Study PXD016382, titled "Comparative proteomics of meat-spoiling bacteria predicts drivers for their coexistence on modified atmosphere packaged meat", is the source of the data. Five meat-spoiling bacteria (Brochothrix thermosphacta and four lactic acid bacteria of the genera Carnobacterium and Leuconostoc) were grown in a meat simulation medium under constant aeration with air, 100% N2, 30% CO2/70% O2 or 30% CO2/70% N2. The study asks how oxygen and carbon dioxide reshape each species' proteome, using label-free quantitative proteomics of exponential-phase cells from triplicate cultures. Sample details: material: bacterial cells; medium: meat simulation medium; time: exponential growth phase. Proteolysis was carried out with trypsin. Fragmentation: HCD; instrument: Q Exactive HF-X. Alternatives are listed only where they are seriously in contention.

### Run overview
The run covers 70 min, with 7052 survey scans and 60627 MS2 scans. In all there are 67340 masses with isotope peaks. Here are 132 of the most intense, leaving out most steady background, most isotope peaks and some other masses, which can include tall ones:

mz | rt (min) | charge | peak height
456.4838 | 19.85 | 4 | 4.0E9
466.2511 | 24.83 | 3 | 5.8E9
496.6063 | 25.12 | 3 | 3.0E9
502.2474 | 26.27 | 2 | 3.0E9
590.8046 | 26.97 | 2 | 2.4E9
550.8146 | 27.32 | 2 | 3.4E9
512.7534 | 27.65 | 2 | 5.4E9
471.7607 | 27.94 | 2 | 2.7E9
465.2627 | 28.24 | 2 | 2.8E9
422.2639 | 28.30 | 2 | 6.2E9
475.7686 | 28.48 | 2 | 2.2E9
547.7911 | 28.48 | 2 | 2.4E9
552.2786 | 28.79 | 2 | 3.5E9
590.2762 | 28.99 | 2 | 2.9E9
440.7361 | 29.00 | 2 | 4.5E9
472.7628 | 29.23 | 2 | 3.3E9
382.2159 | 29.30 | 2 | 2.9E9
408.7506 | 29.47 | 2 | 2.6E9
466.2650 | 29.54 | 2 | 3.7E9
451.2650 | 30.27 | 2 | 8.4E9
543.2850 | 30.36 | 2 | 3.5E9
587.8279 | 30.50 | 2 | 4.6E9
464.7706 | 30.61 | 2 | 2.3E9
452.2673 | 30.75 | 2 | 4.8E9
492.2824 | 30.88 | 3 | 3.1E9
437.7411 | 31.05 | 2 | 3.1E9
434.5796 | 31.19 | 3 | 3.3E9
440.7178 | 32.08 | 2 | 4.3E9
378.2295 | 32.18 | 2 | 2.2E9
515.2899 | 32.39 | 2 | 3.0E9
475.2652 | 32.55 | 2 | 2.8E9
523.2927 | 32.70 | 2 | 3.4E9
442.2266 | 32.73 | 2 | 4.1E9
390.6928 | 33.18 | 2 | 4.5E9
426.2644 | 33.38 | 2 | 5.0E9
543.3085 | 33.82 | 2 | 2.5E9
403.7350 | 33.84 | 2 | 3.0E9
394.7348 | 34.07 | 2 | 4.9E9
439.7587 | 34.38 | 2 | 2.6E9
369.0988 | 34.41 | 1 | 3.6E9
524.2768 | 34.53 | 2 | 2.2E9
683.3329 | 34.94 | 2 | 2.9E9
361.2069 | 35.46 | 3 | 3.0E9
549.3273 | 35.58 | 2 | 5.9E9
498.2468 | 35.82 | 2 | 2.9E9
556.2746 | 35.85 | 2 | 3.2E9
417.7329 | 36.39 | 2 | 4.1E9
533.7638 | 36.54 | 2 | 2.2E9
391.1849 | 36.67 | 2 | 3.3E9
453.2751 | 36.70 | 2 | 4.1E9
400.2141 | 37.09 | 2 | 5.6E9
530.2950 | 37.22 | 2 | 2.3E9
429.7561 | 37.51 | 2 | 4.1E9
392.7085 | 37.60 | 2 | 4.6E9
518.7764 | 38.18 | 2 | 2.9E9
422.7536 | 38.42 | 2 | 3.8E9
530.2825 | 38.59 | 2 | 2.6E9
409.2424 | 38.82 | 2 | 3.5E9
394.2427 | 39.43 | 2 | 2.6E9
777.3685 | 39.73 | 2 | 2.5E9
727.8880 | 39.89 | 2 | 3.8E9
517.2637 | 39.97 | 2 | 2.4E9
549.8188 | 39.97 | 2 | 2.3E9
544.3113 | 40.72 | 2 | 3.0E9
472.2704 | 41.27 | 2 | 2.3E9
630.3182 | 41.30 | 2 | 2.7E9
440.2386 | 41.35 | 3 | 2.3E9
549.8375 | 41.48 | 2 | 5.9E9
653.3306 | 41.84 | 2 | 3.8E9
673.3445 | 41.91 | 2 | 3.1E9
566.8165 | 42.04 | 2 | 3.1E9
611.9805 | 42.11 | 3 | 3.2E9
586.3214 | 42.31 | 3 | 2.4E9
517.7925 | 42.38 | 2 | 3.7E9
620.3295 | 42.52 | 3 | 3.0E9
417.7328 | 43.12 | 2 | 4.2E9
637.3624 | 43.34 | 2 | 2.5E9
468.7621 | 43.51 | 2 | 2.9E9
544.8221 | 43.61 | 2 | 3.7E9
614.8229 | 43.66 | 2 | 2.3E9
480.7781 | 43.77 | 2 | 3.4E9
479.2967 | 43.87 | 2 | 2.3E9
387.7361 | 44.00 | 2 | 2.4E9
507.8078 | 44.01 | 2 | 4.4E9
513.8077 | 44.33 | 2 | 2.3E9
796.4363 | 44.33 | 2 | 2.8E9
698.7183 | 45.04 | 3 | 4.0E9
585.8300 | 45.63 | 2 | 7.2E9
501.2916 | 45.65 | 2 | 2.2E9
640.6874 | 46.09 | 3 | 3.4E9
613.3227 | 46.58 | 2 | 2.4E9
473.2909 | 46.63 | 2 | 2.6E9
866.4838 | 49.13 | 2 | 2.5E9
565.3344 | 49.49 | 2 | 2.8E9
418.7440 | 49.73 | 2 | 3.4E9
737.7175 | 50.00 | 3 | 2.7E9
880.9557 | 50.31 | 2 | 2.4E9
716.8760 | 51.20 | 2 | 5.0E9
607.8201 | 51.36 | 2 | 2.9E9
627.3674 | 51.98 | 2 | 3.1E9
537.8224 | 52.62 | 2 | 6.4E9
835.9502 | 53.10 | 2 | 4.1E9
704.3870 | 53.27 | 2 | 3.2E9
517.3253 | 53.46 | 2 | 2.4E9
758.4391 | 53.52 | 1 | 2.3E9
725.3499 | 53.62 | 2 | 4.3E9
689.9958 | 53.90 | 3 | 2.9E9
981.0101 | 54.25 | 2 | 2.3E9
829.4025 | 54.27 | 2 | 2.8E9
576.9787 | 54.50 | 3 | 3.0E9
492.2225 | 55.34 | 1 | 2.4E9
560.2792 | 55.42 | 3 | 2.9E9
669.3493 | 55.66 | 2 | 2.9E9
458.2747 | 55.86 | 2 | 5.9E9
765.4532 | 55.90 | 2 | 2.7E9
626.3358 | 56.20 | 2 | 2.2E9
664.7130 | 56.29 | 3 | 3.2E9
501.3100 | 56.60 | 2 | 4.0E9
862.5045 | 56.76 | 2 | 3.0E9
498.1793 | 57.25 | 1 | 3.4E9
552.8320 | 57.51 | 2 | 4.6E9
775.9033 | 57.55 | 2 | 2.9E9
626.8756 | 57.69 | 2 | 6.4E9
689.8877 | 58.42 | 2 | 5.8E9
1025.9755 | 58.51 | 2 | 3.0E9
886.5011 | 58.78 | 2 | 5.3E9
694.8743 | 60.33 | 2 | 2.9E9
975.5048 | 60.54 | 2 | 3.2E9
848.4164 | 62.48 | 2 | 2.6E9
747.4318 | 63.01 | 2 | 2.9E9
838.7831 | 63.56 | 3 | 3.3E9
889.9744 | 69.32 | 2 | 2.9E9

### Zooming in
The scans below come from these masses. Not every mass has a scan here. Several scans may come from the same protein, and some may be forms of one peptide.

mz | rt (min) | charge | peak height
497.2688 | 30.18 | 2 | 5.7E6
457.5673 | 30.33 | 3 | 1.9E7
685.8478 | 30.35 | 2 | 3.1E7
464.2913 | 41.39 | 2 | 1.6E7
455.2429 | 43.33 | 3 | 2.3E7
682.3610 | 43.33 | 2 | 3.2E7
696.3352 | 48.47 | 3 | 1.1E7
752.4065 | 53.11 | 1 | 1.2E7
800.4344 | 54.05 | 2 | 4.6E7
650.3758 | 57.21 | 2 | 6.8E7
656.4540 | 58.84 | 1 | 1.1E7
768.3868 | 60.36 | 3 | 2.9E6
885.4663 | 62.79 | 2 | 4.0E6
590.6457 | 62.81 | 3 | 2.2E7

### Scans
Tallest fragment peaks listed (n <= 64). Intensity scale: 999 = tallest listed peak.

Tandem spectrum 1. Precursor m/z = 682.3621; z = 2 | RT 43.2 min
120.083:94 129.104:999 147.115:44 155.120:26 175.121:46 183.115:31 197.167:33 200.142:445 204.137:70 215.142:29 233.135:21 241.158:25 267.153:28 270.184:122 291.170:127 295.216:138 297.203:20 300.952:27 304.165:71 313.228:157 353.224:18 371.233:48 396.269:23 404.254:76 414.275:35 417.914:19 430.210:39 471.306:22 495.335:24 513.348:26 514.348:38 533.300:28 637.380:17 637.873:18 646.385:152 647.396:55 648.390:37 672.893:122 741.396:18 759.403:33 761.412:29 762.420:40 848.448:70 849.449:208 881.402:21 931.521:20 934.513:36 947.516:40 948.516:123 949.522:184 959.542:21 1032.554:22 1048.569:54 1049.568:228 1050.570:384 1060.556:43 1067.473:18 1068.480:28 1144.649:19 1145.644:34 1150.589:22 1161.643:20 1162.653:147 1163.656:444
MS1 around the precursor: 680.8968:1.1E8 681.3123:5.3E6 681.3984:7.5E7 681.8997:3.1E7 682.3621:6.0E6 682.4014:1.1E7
Suggested sequence: GRTDFQILEER
Assignment confidence: probable
Competing matches: none found
Protein: GTP pyrophosphokinase family protein (KII88_01255, A0AB35FXC3)
Interpreted peaks:
ion	m/z
imm F	120.083
y1	175.121
y2	304.165
b4	430.210
b8	931.521
y7	934.513
a9	1032.554
b9	1060.556
y9	1150.589
Likely also present: AKLTVSDLELSGK, 2+, precursor 680.90. Ions: y1 147.115, b2 200.142, y2 204.137, y3 291.170, b3 313.228, y4 404.254, b4 414.275, b5 513.348, y5 533.300, y6 646.385, y7 761.412, y8 848.448, y9 947.516, y10 1048.569

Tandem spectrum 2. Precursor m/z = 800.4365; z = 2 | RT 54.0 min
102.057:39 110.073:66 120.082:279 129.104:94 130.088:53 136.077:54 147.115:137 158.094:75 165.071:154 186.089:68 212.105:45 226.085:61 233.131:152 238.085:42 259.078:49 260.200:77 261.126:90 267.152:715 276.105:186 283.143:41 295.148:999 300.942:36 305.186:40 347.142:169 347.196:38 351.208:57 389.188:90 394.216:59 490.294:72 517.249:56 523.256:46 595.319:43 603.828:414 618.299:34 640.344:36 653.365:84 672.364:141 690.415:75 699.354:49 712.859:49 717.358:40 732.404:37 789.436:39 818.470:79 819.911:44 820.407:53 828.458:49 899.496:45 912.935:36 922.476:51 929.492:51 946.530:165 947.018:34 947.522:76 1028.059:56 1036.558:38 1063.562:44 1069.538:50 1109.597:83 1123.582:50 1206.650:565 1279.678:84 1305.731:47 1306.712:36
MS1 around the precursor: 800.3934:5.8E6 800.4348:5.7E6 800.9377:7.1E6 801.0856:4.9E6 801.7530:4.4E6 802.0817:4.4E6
Suggested sequence: FFVPYQQTVTELK
Assignment confidence: secure
Competing matches: none found
Protein: GTP pyrophosphokinase family protein (KII88_01255, A0AB35FXC3)
Interpreted peaks:
ion	m/z
imm E	102.057
imm F	120.082
y1-H2O	129.104
y1-NH3	130.088
imm Y	136.077
y1	147.115
PY-CO internal	233.131
y2	260.200
PY internal	261.126
a2	267.152
b2	295.148
PYQ internal	389.188
b3	394.216
y4	490.294
PYQQ internal	517.249
y10-NH3^2	595.319
y10^2	603.828
PYQQT internal	618.299
y11^2	653.365
y6	690.415
y7	818.470
y8	946.530
y9	1109.597
y10	1206.650
y11	1305.731
Likely also present: M[Oxidation]QAYSDILAIGVSHAGVPEVAEK, 3+, precursor 801.09. Ions: b2 276.105, b3 347.142, y3 347.196, y6 672.364, y8 828.458, y9 899.496, y10 1036.558, y11 1123.582, y13 1279.678

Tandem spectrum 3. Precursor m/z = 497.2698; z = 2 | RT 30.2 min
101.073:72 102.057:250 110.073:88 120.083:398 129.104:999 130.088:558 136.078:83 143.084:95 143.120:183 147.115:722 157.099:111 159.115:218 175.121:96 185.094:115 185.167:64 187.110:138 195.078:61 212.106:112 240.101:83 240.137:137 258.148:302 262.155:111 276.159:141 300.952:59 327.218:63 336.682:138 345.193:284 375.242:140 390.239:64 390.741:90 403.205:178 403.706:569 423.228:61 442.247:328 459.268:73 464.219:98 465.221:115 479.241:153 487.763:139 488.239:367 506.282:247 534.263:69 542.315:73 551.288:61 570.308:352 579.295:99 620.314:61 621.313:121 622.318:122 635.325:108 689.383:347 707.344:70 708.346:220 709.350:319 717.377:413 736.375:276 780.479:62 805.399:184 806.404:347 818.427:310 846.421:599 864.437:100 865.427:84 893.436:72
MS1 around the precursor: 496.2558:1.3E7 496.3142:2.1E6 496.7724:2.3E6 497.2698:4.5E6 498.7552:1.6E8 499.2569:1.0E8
Suggested sequence: GLRDQFEK selected as M+1
Assignment confidence: secure
Competing matches: none found
Protein: GTP pyrophosphokinase family protein (KII88_01255, A0AB35FXC3)
Interpreted peaks:
ion	m/z
imm Q	101.073
imm E	102.057
imm F	120.083
y1-H2O	129.104
y1-NH3	130.088
a2	143.120
y1	147.115
y2-H2O	258.148
y2	276.159
b3	327.218
y6-NH3^2	403.205
y6-NH3^2 M+1	403.706
y3	423.228
b4	442.247
parent-H2O^2	487.763
y4-NH3	534.263
a5	542.315
y4	551.288
b5	570.308
a6	689.383
b6	717.377
y6-NH3	805.399
y6-NH3 M+1	806.404
a7	818.427
b7	846.421

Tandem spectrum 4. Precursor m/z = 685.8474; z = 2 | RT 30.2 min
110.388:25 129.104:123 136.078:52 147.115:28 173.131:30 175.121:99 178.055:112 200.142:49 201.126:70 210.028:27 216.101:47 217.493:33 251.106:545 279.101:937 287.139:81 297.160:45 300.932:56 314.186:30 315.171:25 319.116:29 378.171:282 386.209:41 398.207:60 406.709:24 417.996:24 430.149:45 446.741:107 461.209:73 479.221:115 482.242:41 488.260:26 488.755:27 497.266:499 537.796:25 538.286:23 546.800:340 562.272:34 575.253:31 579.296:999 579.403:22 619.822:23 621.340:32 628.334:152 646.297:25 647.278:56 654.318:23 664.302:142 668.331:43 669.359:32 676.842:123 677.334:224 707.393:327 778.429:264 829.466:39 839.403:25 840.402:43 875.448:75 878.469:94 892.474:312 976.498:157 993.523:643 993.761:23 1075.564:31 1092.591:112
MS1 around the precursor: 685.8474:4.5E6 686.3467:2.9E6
Suggested sequence: DYVTNAKPSGYR
Assignment confidence: secure
Competing matches: none found
Protein: GTP pyrophosphokinase family protein (KII88_01255, A0AB35FXC3)
Interpreted peaks:
ion	m/z
imm Y	136.078
VT-CO internal	173.131
y1	175.121
AK internal	200.142
VT internal	201.126
TN internal	216.101
a2	251.106
b2	279.101
TNA internal	287.139
VTN-H2O internal	297.160
NAK internal	314.186
VTN internal	315.171
b3	378.171
VTNA internal	386.209
y8^2	446.741
b4-H2O	461.209
b4	479.221
y4	482.242
y9-H2O^2	488.260
y9-NH3^2	488.755
y9^2	497.266
y10-H2O^2	537.796
y10-NH3^2	538.286
y10^2	546.800
y5-NH3	562.272
b5-H2O	575.253
y5	579.296
y11-NH3^2	619.822
y11^2	628.334
b6-H2O	646.297
b6-NH3	647.278
b6	664.302
parent-H2O^2	676.842
parent-NH3^2	677.334
y6	707.393
y7	778.429
y8-NH3	875.448
y8	892.474
y9-NH3	976.498
y9	993.523
y10-NH3	1075.564
y10	1092.591

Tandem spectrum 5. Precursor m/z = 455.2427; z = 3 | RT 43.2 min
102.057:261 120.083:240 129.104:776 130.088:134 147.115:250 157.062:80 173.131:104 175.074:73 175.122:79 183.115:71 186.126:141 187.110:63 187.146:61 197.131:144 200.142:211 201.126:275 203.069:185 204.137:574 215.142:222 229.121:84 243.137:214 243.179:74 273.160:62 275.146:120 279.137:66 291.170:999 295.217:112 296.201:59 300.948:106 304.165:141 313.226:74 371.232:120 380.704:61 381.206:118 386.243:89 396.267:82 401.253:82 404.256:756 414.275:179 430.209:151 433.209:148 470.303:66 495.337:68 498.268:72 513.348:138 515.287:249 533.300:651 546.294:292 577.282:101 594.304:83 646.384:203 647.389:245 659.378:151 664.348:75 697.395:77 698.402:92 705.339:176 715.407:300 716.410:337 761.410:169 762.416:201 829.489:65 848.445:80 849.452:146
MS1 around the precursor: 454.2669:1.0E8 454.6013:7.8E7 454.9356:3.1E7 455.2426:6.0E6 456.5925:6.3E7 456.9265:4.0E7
Same neutral mass as scan 1, at another charge and at about the same time. Shared peaks include scan 1's b4, y1 and y2.
Suggested sequence: GRTDFQILEER
Assignment confidence: probable
Competing matches: none found
Protein: GTP pyrophosphokinase family protein (KII88_01255, A0AB35FXC3)
Interpreted peaks:
ion	m/z
imm E	102.057
imm F	120.083
y1	175.122
y2	304.165
b4	430.209
y3	433.209
y4	546.294
b5	577.282
y5	659.378
b6	705.339
Likely also present: AKLTVSDLELSGK, 3+, precursor 454.27. Ions: y1 147.115, b2 200.142, y2 204.137, y3 291.170, b3 313.226, y4 404.256, b4 414.275, b5 513.348, y5 533.300, y6 646.384, b7 715.407, y7 761.410, y8 848.445

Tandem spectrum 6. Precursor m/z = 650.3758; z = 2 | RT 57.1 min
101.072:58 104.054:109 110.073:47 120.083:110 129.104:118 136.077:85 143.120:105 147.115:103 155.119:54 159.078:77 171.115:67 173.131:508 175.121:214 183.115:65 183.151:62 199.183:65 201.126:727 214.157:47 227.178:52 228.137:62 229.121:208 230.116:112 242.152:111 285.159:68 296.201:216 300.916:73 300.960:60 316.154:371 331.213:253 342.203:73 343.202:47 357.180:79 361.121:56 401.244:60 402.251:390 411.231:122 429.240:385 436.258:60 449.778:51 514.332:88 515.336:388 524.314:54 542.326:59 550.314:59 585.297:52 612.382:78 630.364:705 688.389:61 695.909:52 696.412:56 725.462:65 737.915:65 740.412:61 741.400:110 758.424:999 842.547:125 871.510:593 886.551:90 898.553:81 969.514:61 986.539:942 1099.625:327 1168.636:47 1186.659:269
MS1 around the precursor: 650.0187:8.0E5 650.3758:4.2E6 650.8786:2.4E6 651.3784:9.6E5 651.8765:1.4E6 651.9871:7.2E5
Suggested sequence: LSLDLQDIAGVR
Assignment confidence: secure
Competing matches: none found
Protein: GTP pyrophosphokinase family protein (KII88_01255, A0AB35FXC3)
Interpreted peaks:
ion	m/z
imm Q	101.072
a2	173.131
y1	175.121
b2-H2O	183.115
b2	201.126
LQ-CO internal	214.157
AGV internal	228.137
LD internal	229.121
LQ internal	242.152
b3-H2O	296.201
SLD internal	316.154
y3	331.213
DLQ internal	357.180
a4	401.244
y4	402.251
b4-H2O	411.231
b4	429.240
y8^2	436.258
a5	514.332
y5	515.336
b5-H2O	524.314
b5	542.326
y10^2	550.314
y6	630.364
y7-H2O	740.412
y7-NH3	741.400
y7	758.424
y8	871.510
y9-NH3	969.514
y9	986.539
y10	1099.625
y11-H2O	1168.636
y11	1186.659

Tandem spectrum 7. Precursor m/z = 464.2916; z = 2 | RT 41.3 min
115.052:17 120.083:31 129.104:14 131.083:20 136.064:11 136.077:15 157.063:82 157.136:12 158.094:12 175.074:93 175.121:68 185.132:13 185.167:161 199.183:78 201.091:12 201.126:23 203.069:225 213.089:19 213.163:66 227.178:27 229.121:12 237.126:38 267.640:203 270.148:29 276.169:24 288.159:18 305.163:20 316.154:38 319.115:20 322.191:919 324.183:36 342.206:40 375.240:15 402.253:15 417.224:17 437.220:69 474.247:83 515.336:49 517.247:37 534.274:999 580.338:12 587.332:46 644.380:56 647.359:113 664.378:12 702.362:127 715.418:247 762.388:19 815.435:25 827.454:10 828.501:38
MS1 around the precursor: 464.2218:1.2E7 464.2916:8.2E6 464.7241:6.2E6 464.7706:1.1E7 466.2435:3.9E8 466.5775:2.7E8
Suggested sequence: VLAEIQVR
Assignment confidence: secure
Competing matches: none found
Protein: GTP pyrophosphokinase family protein (KII88_01255, A0AB35FXC3)
Interpreted peaks:
ion	m/z
y1-NH3	158.094
y1	175.121
a2	185.167
b2	213.163
y3	402.253
y4	515.336
y5	644.380
y6	715.418
y7	828.501

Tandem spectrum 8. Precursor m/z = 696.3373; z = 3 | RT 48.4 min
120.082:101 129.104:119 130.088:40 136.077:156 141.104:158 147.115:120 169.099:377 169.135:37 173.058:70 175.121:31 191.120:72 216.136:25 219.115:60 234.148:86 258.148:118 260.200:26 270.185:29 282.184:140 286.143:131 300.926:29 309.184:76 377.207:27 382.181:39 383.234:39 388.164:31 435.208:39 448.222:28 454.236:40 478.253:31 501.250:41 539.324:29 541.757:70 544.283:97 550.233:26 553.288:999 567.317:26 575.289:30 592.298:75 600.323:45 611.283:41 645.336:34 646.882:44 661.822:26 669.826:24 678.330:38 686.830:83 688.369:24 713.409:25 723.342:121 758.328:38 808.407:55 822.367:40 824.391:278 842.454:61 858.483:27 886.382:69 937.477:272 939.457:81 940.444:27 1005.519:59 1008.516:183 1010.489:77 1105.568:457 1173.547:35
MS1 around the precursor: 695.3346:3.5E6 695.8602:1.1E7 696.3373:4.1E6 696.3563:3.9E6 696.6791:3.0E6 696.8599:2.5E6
Suggested sequence: SYHIVIEYPVQM[Oxidation]YSGER
Assignment confidence: probable
Competing matches: none found
Protein: GTP pyrophosphokinase family protein (KII88_01255, A0AB35FXC3)
Interpreted peaks:
ion	m/z
imm Y	136.077
y1	175.121
b3	388.164
y4	448.222
b4	501.250
y9^2	541.757
b5	600.323
y5	611.283
b6	713.409
y6	758.328
b7	842.454
y7	886.382
b8	1005.519
Likely also present: DGLPALTMNTTEK, 2+, precursor 695.86. Ions: y1 147.115, b2 173.058, b3 286.143, y3 377.207, b5 454.236, b6 567.317, y5 592.298, y6 723.342, y7 824.391, y8 937.477, y9 1008.516, y10 1105.568

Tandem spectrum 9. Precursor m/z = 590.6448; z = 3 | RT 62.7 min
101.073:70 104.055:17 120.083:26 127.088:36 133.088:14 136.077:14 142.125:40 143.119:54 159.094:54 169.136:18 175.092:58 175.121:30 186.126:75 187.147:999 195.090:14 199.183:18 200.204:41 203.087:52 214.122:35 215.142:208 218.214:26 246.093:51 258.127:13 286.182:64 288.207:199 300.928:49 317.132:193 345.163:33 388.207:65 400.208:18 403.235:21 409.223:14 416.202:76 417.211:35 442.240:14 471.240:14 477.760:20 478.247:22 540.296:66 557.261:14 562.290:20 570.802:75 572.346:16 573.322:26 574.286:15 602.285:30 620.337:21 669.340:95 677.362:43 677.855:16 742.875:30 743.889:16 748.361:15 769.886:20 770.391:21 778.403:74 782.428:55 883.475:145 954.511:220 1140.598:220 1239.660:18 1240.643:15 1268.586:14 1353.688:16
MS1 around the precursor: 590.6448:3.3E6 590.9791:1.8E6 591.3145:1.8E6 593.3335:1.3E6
Suggested sequence: TIAMNVWATIEHDLR
Assignment confidence: secure
Competing matches: none found
Protein: GTP pyrophosphokinase family protein (KII88_01255, A0AB35FXC3)
Interpreted peaks:
ion	m/z
imm M	104.055
imm W	159.094
AM-CO internal	175.092
y1	175.121
NV-CO internal	186.126
a2	187.147
AM internal	203.087
NV internal	214.122
b2	215.142
MN internal	246.093
WA internal	258.127
b3	286.182
y2	288.207
AMN internal	317.132
MNV internal	345.163
y3	403.235
AMNV internal	416.202
y7^2	442.240
NVWA internal	471.240
y8^2	477.760
y4	540.296
y9-NH3^2	562.290
y9^2	570.802
y10^2	620.337
y5	669.340
y11^2	677.362
y12^2	742.875
y13-NH3^2	769.886
y13-NH3^2 M+1	770.391
y13^2	778.403
y6	782.428
y7	883.475
y8	954.511
y9	1140.598
y10	1239.660

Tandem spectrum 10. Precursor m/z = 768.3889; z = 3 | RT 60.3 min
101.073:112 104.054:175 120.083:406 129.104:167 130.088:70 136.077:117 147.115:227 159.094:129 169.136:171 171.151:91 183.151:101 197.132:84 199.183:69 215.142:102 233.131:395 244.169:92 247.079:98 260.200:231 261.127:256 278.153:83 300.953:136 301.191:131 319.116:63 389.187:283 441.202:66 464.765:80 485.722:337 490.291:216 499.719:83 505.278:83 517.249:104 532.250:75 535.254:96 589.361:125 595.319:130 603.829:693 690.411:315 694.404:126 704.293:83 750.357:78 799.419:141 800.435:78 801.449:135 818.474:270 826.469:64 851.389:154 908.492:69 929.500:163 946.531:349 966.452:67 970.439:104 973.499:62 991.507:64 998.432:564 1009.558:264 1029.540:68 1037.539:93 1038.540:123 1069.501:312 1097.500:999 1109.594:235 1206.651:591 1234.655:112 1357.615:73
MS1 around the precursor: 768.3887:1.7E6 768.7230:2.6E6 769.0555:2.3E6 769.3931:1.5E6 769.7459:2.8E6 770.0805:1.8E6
Compared with scan 2, this peptide measures about 703.29 Da heavier. Recurring here: that scan's y2, y4, y6, y7, y8, y9, y10 and y10^2. Shifted by that mass: that scan's b2 to 998.432 (b7 here), b3 to 1097.500 (b8 here).
Suggested sequence: MDWDRFFVPYQQTVTELK
Assignment confidence: secure
Competing matches: none found
Protein: GTP pyrophosphokinase family protein (KII88_01255, A0AB35FXC3)
Interpreted peaks:
ion	m/z
imm Q	101.073
imm M	104.054
imm F	120.083
y1-H2O	129.104
y1-NH3	130.088
imm Y	136.077
y1	147.115
imm W	159.094
VP-CO internal	169.136
VP internal	197.132
PY-CO internal	233.131
b2	247.079
y2	260.200
PY internal	261.127
PYQ internal	389.187
y8-H2O^2	464.765
y4	490.291
b7^2	499.719
PYQQ internal	517.249
y5	589.361
y10-NH3^2	595.319
y10^2	603.829
y6	690.411
b5	704.293
y13^2	800.435
y7-NH3	801.449
y7	818.474
y8-NH3	929.500
y8	946.531
a7	970.439
b7	998.432
a8	1069.501
b8	1097.500
y9	1109.594
y10	1206.651
b10	1357.615

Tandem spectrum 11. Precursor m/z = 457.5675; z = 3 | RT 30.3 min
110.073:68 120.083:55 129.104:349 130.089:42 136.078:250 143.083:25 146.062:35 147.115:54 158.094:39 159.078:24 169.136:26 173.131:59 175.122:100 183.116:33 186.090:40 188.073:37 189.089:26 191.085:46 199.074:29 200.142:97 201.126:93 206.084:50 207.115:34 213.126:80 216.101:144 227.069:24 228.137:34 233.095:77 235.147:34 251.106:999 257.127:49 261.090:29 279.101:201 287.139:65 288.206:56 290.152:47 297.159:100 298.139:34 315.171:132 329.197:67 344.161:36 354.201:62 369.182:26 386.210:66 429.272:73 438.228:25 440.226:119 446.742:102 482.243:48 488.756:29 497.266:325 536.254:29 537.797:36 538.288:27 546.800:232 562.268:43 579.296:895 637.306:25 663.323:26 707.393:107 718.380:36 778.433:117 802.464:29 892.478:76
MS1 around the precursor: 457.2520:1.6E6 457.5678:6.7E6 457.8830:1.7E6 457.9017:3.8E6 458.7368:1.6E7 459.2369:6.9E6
Same neutral mass as scan 4, at another charge and at about the same time. Recurring here: scan 4's y4, y5, y6, y7, y8, y8^2, y9^2 and y10^2.
Suggested sequence: DYVTNAKPSGYR
Assignment confidence: secure
Competing matches: none found
Protein: GTP pyrophosphokinase family protein (KII88_01255, A0AB35FXC3)
Interpreted peaks:
ion	m/z
imm Y	136.078
y1-NH3	158.094
VT-CO internal	173.131
y1	175.122
VT-H2O internal	183.116
NA internal	186.090
AK internal	200.142
VT internal	201.126
TN internal	216.101
a2	251.106
b2-H2O	261.090
b2	279.101
TNA internal	287.139
y5^2	290.152
VTN-H2O internal	297.159
VTN internal	315.171
y6^2	354.201
VTNA internal	386.210
y8-NH3^2	438.228
y8^2	446.742
y4	482.243
y9^2	497.266
y10-H2O^2	537.797
y10-NH3^2	538.288
y10^2	546.800
y5-NH3	562.268
y5	579.296
y6	707.393
y7	778.433
y8	892.478

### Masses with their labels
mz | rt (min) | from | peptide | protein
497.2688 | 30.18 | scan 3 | GLRDQFEK selected as M+1 | GTP pyrophosphokinase family protein (A0AB35FXC3)
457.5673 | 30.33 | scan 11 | DYVTNAKPSGYR | GTP pyrophosphokinase family protein (A0AB35FXC3)
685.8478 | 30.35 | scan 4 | DYVTNAKPSGYR | GTP pyrophosphokinase family protein (A0AB35FXC3)
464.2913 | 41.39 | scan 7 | VLAEIQVR | GTP pyrophosphokinase family protein (A0AB35FXC3)
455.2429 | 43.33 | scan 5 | GRTDFQILEER | GTP pyrophosphokinase family protein (A0AB35FXC3)
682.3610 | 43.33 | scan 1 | GRTDFQILEER | GTP pyrophosphokinase family protein (A0AB35FXC3)
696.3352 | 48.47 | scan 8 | SYHIVIEYPVQM[Oxidation]YSGER | GTP pyrophosphokinase family protein (A0AB35FXC3)
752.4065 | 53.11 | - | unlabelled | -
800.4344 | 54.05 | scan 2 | FFVPYQQTVTELK | GTP pyrophosphokinase family protein (A0AB35FXC3)
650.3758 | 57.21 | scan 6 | LSLDLQDIAGVR | GTP pyrophosphokinase family protein (A0AB35FXC3)
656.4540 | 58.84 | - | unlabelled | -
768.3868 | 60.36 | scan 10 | MDWDRFFVPYQQTVTELK | GTP pyrophosphokinase family protein (A0AB35FXC3)
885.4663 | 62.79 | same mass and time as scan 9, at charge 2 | TIAMNVWATIEHDLR | GTP pyrophosphokinase family protein (A0AB35FXC3)
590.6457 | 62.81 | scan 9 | TIAMNVWATIEHDLR | GTP pyrophosphokinase family protein (A0AB35FXC3)

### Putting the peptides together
- Scans 1, 2, 3, 4, 5, 6, 7, 8, 9, 10 and 11: 9 peptides of GTP pyrophosphokinase family protein (KII88_01255, A0AB35FXC3). These scans cover residues 1-18, 23-30, 64-75, 93-132 and 134-156 of its 192 residues.